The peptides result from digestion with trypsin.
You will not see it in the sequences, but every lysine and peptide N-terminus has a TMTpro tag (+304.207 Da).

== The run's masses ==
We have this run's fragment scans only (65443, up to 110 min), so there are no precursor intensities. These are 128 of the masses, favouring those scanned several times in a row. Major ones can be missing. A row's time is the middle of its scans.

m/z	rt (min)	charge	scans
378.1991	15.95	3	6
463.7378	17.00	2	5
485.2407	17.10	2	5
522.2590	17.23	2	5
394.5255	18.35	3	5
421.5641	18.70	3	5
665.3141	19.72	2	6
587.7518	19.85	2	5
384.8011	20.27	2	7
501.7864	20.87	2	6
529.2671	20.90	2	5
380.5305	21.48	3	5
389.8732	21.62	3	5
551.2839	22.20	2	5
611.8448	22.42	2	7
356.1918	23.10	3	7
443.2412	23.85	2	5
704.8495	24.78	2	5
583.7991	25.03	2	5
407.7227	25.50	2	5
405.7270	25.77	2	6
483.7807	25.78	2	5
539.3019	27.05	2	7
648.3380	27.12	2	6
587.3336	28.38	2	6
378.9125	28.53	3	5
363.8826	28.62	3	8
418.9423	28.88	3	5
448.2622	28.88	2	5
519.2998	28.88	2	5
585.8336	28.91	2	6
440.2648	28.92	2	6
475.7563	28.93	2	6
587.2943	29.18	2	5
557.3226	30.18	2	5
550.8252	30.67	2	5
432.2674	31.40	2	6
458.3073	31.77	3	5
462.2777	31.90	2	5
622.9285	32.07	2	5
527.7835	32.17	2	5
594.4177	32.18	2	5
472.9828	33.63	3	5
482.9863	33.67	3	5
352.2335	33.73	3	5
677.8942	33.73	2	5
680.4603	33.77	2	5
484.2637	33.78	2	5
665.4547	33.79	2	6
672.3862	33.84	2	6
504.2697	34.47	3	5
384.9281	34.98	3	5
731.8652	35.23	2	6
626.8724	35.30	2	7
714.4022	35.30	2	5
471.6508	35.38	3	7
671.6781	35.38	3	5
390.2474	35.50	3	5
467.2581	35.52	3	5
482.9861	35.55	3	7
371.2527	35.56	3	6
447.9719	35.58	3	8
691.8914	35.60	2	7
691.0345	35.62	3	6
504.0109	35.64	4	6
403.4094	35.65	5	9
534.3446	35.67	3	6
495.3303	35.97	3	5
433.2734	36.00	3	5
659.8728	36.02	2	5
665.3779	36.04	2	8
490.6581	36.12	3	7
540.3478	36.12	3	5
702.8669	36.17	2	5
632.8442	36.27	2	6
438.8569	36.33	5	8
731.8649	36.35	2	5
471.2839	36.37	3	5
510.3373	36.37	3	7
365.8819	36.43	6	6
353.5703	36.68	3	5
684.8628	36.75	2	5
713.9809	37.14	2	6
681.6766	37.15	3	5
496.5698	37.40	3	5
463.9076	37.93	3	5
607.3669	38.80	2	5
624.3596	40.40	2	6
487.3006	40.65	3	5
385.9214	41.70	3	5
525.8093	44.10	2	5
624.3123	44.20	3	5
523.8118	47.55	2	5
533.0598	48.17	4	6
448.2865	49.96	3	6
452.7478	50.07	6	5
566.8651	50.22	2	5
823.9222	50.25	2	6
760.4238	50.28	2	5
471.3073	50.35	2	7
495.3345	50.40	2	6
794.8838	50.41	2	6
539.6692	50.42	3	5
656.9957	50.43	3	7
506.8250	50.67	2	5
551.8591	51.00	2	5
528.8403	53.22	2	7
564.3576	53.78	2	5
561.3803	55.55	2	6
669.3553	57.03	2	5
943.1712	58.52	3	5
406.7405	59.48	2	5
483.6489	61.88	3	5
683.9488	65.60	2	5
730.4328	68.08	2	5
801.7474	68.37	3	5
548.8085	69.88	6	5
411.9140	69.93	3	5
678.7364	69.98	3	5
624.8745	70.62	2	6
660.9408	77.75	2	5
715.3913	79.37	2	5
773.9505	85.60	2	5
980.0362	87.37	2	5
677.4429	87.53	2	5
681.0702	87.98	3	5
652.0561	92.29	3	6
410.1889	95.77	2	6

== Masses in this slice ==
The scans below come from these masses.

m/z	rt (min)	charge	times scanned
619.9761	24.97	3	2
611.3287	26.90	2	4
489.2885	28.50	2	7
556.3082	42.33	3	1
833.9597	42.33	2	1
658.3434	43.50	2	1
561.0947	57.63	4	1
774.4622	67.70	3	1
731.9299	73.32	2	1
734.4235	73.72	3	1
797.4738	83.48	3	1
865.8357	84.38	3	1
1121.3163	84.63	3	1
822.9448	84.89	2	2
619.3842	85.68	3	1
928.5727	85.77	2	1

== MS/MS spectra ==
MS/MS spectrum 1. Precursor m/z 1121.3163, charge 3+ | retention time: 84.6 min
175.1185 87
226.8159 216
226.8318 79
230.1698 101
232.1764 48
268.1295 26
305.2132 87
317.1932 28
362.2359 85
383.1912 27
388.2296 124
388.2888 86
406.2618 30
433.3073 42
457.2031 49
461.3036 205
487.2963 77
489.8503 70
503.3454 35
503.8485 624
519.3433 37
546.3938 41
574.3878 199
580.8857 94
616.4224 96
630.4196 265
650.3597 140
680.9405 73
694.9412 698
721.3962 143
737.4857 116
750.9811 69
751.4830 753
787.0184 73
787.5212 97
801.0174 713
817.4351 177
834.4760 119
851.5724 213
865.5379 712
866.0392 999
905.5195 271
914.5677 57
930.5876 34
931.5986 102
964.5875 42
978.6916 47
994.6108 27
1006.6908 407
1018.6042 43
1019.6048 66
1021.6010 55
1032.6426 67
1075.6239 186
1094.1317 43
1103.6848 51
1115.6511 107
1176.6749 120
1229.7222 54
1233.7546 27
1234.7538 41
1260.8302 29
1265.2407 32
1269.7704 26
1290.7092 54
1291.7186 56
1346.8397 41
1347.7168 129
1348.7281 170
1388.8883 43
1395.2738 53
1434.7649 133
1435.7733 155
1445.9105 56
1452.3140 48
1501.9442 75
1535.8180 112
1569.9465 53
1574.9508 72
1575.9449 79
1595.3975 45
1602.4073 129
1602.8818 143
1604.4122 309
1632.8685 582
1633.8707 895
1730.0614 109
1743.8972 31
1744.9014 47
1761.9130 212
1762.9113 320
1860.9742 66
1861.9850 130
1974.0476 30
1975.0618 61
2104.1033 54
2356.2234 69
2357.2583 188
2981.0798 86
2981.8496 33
Call: GVLKPGVELVEPTSGNTGIALAYVAAAR, 99%
What each peak is: 175.12 -> y1; 305.21 -> tag ion; 317.19 -> y3; 362.24 -> b1; 383.19 -> internal PGVE; 388.23 -> y4; 433.31 -> a2; 457.20 -> internal PTSGN; 461.30 -> b2; 487.30 -> y5; 503.85 -> b4++; 546.39 -> a3; 574.39 -> b3; 580.89 -> b6++; 630.42 -> b7++; 650.36 -> y6; 694.94 -> b8++; 721.40 -> y7; 751.48 -> b9++; 801.02 -> b10++; 834.48 -> y8; 865.54 -> b11++; 866.04 -> b11++ iso1; 905.52 -> y9; 964.59 -> b13++; 978.69 -> a4; 1006.69 -> b4; 1018.60 -> y10; 1075.62 -> y11; 1176.67 -> y12; 1290.71 -> y13; 1291.72 -> y13 iso1; 1434.76 -> y15; 1435.77 -> y15 iso1; 1501.94 -> b9; 1535.82 -> y16; 1632.87 -> y17; 1633.87 -> y17 iso1; 1730.06 -> b11; 1743.90 -> y18-H2O; 1744.90 -> y18-H2O iso1; 1761.91 -> y18; 1762.91 -> y18 iso1; 1860.97 -> y19; 1861.99 -> y19 iso1; 1974.05 -> y20; 1975.06 -> y20 iso1

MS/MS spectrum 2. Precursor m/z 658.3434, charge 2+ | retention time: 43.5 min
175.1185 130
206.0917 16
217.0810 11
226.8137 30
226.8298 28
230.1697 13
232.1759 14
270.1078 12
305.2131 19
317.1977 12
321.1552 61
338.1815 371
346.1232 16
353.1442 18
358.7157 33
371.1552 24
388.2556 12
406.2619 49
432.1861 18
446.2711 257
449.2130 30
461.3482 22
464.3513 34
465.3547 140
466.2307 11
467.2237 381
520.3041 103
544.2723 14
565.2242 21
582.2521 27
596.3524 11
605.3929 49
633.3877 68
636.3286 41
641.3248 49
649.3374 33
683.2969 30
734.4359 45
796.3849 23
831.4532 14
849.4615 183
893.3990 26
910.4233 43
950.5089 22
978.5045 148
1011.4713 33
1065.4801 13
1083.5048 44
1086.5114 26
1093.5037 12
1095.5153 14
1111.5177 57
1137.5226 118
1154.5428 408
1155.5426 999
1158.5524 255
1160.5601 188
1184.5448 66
Call: TNITDEYR, 99%
What each peak is: 175.12 -> y1; 305.21 -> tag ion; 321.16 -> y2-NH3; 338.18 -> y2; 346.12 -> internal TDE; 406.26 -> b1; 449.21 -> y3-H2O; 467.22 -> y3; 520.30 -> b2; 565.22 -> y4-NH3; 582.25 -> y4; 605.39 -> a3; 633.39 -> b3; 649.34 -> prec-H2O++; 683.30 -> y5; 734.44 -> b4; 796.38 -> y6; 831.45 -> b5-H2O; 849.46 -> b5; 893.40 -> y7-NH3; 910.42 -> y7; 950.51 -> a6; 978.50 -> b6

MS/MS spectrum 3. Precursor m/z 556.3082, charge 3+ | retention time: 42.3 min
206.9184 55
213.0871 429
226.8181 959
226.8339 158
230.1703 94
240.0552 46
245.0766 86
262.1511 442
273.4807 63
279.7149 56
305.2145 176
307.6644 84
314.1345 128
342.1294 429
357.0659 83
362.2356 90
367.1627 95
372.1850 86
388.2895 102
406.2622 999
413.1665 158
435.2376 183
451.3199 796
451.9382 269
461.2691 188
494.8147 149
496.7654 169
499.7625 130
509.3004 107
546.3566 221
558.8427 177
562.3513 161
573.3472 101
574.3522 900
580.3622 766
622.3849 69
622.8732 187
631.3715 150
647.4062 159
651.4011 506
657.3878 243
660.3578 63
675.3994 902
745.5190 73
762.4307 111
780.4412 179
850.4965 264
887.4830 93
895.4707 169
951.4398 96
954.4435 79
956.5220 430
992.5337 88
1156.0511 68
Call: TPATPDQ(deam)AEK, 99%
What each peak is: 213.09 -> internal PD; 245.08 -> internal DQ(deam); 305.21 -> tag ion; 314.13 -> internal TPD; 342.13 -> internal PDQ(deam); 406.26 -> b1; 413.17 -> internal PDQ(deam)A; 451.32 -> y1; 496.77 -> y6++; 546.36 -> a3; 562.35 -> y2-H2O; 574.35 -> b3; 580.36 -> y2; 647.41 -> a4; 651.40 -> y3; 657.39 -> b4-H2O; 675.40 -> b4; 762.43 -> y4-H2O; 780.44 -> y4; 887.48 -> b6; 895.47 -> y5

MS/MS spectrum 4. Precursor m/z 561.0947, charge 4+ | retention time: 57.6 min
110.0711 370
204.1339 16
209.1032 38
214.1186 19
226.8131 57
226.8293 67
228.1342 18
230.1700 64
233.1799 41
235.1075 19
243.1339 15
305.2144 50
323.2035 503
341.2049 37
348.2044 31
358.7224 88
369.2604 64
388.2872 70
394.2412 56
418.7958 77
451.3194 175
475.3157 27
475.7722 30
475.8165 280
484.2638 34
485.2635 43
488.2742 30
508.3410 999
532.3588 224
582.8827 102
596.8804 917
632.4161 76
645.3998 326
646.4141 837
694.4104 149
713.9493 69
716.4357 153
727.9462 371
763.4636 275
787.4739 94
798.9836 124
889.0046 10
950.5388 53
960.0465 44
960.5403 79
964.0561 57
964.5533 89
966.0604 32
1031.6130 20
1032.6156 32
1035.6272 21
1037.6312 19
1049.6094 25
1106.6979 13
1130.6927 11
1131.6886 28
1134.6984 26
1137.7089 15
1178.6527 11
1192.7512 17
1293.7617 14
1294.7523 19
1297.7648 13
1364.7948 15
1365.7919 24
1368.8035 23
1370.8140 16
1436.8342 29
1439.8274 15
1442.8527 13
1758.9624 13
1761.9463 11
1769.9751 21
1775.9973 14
Call: KVNLEVYAAHGK, 99%
What each peak is: 110.07 -> imm H; 209.10 -> internal AH; 214.12 -> internal VN; 228.13 -> internal NL; 235.11 -> internal YA; 243.13 -> internal LE; 305.21 -> tag ion; 323.20 -> y3++; 358.72 -> y4++; 369.26 -> b1++; 394.24 -> y5++; 418.80 -> b2++; 451.32 -> y1; 475.77 -> y6++; 475.82 -> b3++; 508.34 -> y2; 532.36 -> b4++; 596.88 -> b5++; 645.40 -> y3; 646.41 -> b6++; 716.44 -> y4; 727.95 -> b7++; 763.46 -> b8++; 787.47 -> y5; 798.98 -> b9++; 950.54 -> y6; 1049.61 -> y7; 1178.65 -> y8; 1192.75 -> b5

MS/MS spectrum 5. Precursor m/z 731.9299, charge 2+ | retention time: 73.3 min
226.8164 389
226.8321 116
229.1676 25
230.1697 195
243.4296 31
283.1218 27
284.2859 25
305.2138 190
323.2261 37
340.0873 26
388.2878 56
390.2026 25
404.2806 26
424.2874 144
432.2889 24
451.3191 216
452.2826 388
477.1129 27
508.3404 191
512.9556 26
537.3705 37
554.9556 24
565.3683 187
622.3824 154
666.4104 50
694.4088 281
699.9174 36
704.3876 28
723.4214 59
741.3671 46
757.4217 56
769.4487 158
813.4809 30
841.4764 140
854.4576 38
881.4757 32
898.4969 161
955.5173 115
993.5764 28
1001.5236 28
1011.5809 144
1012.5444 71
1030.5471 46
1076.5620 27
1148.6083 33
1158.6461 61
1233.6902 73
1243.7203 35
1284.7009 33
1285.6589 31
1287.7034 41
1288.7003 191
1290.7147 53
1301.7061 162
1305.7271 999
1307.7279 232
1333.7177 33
Call: FIEFNGK, 99%
What each peak is: 305.21 -> tag ion; 390.20 -> internal IEF; 424.29 -> a1; 451.32 -> y1; 452.28 -> b1; 508.34 -> y2; 537.37 -> a2; 565.37 -> b2; 622.38 -> y3; 666.41 -> a3; 694.41 -> b3; 723.42 -> prec-NH3++; 769.45 -> y4; 813.48 -> a4; 841.48 -> b4; 881.48 -> y5-NH3; 898.50 -> y5; 955.52 -> b5; 993.58 -> y6-H2O; 1011.58 -> y6; 1012.54 -> b6

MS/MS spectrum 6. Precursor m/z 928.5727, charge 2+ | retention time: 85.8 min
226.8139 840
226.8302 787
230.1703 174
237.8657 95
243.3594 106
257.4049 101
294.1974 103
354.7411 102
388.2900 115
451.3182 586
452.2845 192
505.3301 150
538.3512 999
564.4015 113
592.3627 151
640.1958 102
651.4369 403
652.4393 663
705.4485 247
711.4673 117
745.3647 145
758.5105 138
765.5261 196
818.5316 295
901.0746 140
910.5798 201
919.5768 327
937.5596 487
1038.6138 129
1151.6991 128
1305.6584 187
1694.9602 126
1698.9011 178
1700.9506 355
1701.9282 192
Call: TVSILTPEFIK, 99%
What each peak is: 451.32 -> y1; 505.33 -> b2; 564.40 -> y2; 592.36 -> b3; 705.45 -> b4; 711.47 -> y3; 818.53 -> b5; 919.58 -> b6; 937.56 -> y5; 1038.61 -> y6; 1151.70 -> y7

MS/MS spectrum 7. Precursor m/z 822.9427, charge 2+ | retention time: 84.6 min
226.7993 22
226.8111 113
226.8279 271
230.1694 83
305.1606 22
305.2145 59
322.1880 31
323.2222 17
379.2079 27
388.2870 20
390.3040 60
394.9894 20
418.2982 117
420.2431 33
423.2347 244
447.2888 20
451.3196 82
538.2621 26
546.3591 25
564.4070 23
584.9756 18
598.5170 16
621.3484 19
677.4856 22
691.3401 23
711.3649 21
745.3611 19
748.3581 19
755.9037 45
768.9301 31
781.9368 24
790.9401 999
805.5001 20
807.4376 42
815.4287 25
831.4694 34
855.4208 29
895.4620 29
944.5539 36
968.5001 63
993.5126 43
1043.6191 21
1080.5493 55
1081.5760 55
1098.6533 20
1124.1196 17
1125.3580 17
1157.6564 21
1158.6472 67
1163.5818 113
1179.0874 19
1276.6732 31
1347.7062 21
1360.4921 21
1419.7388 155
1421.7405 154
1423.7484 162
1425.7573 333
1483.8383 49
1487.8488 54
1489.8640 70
Call: LM(ox)SWGLVDTFR, 99%
What each peak is: 305.16 -> y2-NH3; 305.21 -> tag ion; 322.19 -> y2; 390.30 -> a1; 418.30 -> b1; 423.23 -> y3; 538.26 -> y4; 790.94 -> prec-CH4SO++; 807.44 -> y7; 831.47 -> b5-CH4SO; 895.46 -> b5; 944.55 -> b6-CH4SO; 993.51 -> y8; 1043.62 -> b7-CH4SO; 1080.55 -> y9; 1158.65 -> b8-CH4SO; 1163.58 -> y10-CH4SO

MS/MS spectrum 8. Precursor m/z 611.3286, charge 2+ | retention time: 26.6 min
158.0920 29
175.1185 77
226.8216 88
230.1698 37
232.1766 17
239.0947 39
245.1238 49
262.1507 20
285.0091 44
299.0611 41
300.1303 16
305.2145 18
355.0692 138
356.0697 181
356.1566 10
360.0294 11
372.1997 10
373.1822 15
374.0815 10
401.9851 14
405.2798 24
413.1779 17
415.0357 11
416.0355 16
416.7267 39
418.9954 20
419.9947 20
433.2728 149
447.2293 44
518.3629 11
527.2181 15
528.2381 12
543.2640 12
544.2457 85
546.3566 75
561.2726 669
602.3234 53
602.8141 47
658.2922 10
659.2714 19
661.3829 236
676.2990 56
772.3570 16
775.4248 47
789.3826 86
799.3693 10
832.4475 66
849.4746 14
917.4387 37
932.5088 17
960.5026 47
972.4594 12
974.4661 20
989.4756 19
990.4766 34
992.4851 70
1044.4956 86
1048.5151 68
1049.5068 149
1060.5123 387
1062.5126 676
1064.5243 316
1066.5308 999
Call: QLDNGQSR, 99%
What each peak is: 158.09 -> y1-NH3; 175.12 -> y1; 245.12 -> y2-NH3; 262.15 -> y2; 300.13 -> internal NGQ; 305.21 -> tag ion; 372.20 -> y3-H2O; 373.18 -> y3-NH3; 405.28 -> a1; 433.27 -> b1; 447.23 -> y4; 518.36 -> a2; 543.26 -> y5-H2O; 544.25 -> y5-NH3; 546.36 -> b2; 561.27 -> y5; 602.32 -> prec-H2O++; 602.81 -> prec-NH3++; 658.29 -> y6-H2O; 659.27 -> y6-NH3; 661.38 -> b3; 676.30 -> y6; 772.36 -> y7-NH3; 775.42 -> b4; 789.38 -> y7; 832.45 -> b5; 932.51 -> a6; 960.50 -> b6

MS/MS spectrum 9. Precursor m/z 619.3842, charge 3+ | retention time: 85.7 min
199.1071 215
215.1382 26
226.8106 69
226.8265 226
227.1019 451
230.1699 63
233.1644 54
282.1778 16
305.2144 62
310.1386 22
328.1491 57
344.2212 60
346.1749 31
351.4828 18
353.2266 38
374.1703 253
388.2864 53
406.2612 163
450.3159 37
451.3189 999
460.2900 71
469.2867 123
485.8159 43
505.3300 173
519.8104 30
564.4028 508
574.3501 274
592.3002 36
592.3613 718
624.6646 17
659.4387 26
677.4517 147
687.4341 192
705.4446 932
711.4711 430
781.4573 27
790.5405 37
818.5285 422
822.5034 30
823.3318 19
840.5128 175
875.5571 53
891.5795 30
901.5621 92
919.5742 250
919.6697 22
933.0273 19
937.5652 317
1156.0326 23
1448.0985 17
Same neutral mass as scan 6, in a different charge state and at about the same time. Shared peaks include scan 6's b3, b4, b5, b6, y1, y2, y3 and y5.
Call: TVSILTPEFIK, 99%
What each peak is: 199.11 -> internal TP; 215.14 -> internal LT; 227.10 -> internal PE; 305.21 -> tag ion; 310.14 -> internal TPE-H2O; 328.15 -> internal TPE; 374.17 -> internal PEF; 406.26 -> b1; 451.32 -> y1; 469.29 -> y5++; 505.33 -> b2; 519.81 -> y6++; 564.40 -> y2; 574.35 -> b3-H2O; 592.36 -> b3; 677.45 -> a4; 687.43 -> b4-H2O; 705.44 -> b4; 711.47 -> y3; 818.53 -> b5; 822.50 -> y4-H2O; 840.51 -> y4; 891.58 -> a6; 901.56 -> b6-H2O; 919.57 -> b6; 937.57 -> y5

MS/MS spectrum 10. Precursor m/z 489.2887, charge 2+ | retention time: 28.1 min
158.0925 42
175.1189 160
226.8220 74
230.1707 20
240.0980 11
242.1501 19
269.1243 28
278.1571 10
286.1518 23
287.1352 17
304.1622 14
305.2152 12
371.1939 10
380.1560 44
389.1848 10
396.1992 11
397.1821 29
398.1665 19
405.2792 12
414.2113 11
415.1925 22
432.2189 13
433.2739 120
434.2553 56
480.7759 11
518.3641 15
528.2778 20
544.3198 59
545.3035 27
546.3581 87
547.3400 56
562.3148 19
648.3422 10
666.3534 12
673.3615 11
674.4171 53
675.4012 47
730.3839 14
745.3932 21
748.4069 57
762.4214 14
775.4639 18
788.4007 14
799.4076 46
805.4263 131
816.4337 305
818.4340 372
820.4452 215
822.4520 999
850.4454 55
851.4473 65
Call: AGLAGER, 35%
What each peak is: 158.09 -> y1-NH3; 175.12 -> y1; 286.15 -> y2-H2O; 287.14 -> y2-NH3; 304.16 -> y2; 305.22 -> tag ion; 405.28 -> a2; 414.21 -> y4-H2O; 415.19 -> y4-NH3; 432.22 -> y4; 433.27 -> b2; 480.78 -> prec-NH3++; 518.36 -> a3; 528.28 -> y5-NH3; 545.30 -> y5; 546.36 -> b3; 674.42 -> b5

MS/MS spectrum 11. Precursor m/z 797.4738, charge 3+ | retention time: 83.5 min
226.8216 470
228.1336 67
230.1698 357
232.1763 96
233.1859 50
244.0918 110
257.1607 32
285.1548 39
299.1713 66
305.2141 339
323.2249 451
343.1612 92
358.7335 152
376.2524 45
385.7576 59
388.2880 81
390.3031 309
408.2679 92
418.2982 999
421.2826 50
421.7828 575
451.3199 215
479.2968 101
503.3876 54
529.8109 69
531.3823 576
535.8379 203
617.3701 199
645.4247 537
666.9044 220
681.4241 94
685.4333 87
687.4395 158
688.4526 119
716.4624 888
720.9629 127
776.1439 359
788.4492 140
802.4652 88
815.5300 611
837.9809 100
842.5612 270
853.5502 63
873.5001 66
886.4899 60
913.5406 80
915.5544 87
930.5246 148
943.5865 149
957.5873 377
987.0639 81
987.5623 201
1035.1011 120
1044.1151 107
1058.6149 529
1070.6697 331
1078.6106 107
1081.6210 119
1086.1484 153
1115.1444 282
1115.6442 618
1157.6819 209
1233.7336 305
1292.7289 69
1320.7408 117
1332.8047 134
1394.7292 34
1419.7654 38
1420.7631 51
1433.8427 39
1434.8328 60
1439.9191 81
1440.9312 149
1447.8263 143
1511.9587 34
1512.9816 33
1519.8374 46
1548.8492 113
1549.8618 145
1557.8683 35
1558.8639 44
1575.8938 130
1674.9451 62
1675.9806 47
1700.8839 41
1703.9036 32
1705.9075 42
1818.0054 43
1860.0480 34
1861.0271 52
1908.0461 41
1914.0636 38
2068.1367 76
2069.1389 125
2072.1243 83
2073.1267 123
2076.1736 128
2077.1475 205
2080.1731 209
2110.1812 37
Call: no peptide assigned

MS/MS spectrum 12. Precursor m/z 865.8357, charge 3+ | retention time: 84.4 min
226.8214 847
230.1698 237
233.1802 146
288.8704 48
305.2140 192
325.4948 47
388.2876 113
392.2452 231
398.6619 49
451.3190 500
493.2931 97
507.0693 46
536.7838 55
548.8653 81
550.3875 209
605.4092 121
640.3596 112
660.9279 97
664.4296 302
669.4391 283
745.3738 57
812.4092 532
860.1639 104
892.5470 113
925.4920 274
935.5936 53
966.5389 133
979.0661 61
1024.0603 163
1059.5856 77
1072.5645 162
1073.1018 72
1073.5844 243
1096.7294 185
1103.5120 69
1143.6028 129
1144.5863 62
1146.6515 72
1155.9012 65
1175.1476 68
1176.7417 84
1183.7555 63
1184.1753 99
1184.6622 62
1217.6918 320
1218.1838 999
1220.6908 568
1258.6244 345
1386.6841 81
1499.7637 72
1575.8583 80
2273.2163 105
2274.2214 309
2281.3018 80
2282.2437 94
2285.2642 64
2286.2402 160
Call: STFGDLFADQLKNVK, 99%
What each peak is: 305.21 -> tag ion; 392.25 -> b1; 451.32 -> y1; 493.29 -> b2; 548.87 -> y4++; 550.39 -> y2; 605.41 -> y5++; 640.36 -> b3; 660.93 -> y6-NH3++; 664.43 -> y3; 669.44 -> y6++; 812.41 -> b5; 860.16 -> prec-NH3+++; 892.55 -> y10++; 925.49 -> b6; 966.54 -> b12++; 1072.56 -> b7; 1073.10 -> b14++; 1096.73 -> y4; 1143.60 -> b8; 1258.62 -> b9; 1386.68 -> b10; 1499.76 -> b11

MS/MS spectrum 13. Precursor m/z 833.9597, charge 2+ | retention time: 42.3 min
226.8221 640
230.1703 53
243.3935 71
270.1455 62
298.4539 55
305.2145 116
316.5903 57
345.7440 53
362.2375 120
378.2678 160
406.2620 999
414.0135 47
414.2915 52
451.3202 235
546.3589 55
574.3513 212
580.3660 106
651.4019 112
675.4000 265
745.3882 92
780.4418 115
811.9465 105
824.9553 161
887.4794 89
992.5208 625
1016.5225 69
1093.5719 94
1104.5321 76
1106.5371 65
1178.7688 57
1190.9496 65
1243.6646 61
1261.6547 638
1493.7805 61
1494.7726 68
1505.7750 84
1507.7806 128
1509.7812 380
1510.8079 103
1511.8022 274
Same neutral mass as scan 3, in a different charge state and at about the same time. Shared peaks include that scan's b1, b3, b4, b6, y1, y2, y3 and y4.
Call: TPATPDQ(deam)AEK, 99%
What each peak is: 270.15 -> internal PAT; 305.21 -> tag ion; 378.27 -> a1; 406.26 -> b1; 451.32 -> y1; 546.36 -> a3; 574.35 -> b3; 580.37 -> y2; 651.40 -> y3; 675.40 -> b4; 780.44 -> y4; 824.96 -> prec-H2O++; 887.48 -> b6; 992.52 -> y6; 1016.52 -> b7; 1093.57 -> y7; 1261.65 -> y9

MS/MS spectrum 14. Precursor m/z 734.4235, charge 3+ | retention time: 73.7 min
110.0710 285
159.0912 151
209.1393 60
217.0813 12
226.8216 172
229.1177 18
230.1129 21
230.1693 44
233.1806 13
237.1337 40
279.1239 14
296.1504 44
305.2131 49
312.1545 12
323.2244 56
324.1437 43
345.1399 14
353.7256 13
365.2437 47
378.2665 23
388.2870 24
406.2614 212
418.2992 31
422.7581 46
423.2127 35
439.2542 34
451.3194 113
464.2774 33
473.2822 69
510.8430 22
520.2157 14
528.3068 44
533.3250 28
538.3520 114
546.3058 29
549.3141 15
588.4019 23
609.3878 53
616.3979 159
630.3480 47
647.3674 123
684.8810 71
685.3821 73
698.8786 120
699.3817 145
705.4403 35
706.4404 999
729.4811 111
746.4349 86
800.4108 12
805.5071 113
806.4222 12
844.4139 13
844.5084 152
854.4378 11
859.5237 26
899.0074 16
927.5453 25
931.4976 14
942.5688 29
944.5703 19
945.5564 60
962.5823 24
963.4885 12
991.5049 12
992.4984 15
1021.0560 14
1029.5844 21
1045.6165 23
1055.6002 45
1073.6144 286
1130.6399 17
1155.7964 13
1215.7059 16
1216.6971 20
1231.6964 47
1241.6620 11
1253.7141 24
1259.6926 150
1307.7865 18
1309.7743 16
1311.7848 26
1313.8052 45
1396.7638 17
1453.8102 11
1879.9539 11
Call: TPLLDTQWHVPASK, 99%
What each peak is: 110.07 -> imm H; 159.09 -> imm W; 209.14 -> internal HV-CO; 217.08 -> internal DT; 229.12 -> internal LD; 230.11 -> internal TQ; 237.13 -> internal HV; 296.15 -> internal WH-CO; 305.21 -> tag ion; 324.14 -> internal WH; 345.14 -> internal DTQ; 353.73 -> y4++; 378.27 -> a1; 406.26 -> b1; 423.21 -> internal WHV; 439.25 -> internal PLLD; 451.32 -> y1; 538.35 -> y2; 588.40 -> a3; 609.39 -> y3; 616.40 -> b3; 698.88 -> b9++; 699.38 -> b9++ iso1; 706.44 -> y4; 729.48 -> b4; 805.51 -> y5; 844.51 -> b5; 927.55 -> b6-H2O; 942.57 -> y6; 945.56 -> b6; 1045.62 -> a7; 1055.60 -> b7-H2O; 1073.61 -> b7; 1231.70 -> a8; 1259.69 -> b8; 1396.76 -> b9

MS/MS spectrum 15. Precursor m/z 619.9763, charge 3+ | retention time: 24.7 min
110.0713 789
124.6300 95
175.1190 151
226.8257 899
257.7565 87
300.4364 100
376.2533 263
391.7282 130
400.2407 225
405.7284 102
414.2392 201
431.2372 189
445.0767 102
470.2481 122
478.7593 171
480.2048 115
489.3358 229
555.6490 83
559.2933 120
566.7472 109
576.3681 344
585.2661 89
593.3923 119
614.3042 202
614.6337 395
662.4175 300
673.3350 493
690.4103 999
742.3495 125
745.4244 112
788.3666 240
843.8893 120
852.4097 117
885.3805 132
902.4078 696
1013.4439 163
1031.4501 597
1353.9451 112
Call: ALSNHENDNQQQR, 99%
What each peak is: 110.07 -> imm H; 175.12 -> y1; 376.25 -> b1; 405.73 -> b5-NH3++; 414.24 -> b5++; 431.24 -> y3; 470.25 -> b6-NH3++; 478.76 -> b6++; 489.34 -> b2; 559.29 -> y4; 576.37 -> b3; 614.30 -> prec-NH3+++; 614.63 -> prec-NH3+++ iso1; 662.42 -> a4; 673.34 -> y5; 690.41 -> b4; 788.37 -> y6; 885.38 -> y7-NH3; 902.41 -> y7; 1013.44 -> y8-H2O; 1031.45 -> y8

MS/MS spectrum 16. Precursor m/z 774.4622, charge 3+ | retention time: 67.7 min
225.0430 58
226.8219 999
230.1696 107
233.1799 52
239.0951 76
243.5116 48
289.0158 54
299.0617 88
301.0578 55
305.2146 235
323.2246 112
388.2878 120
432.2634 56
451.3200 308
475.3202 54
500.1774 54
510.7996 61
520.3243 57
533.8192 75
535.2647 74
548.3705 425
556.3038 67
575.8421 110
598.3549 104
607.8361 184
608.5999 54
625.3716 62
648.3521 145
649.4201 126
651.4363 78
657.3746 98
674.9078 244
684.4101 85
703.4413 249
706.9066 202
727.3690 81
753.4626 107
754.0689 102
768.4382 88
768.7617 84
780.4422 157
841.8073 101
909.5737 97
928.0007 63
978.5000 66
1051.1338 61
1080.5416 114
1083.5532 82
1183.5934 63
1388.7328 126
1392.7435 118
Call: DKTNM(ox)VVFLTPK, 99%
What each peak is: 305.21 -> tag ion; 451.32 -> y1; 548.37 -> y2; 607.84 -> b5++; 649.42 -> y3; 657.37 -> b6++; 706.91 -> b7++; 780.44 -> b8++; 909.57 -> y5

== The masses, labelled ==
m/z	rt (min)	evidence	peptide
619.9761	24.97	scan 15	ALSNHENDNQQQR
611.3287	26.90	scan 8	QLDNGQSR
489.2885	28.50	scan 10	AGLAGER (only a guess)
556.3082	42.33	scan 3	TPATPDQ(deam)AEK
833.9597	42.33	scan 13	TPATPDQ(deam)AEK
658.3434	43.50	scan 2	TNITDEYR
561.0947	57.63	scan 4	KVNLEVYAAHGK
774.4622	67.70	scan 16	DKTNM(ox)VVFLTPK
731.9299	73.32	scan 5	FIEFNGK
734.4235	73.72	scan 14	TPLLDTQWHVPASK
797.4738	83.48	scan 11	unlabelled
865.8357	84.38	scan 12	STFGDLFADQLKNVK
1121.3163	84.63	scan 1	GVLKPGVELVEPTSGNTGIALAYVAAAR
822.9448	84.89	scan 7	LM(ox)SWGLVDTFR
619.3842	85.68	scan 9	TVSILTPEFIK
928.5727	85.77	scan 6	TVSILTPEFIK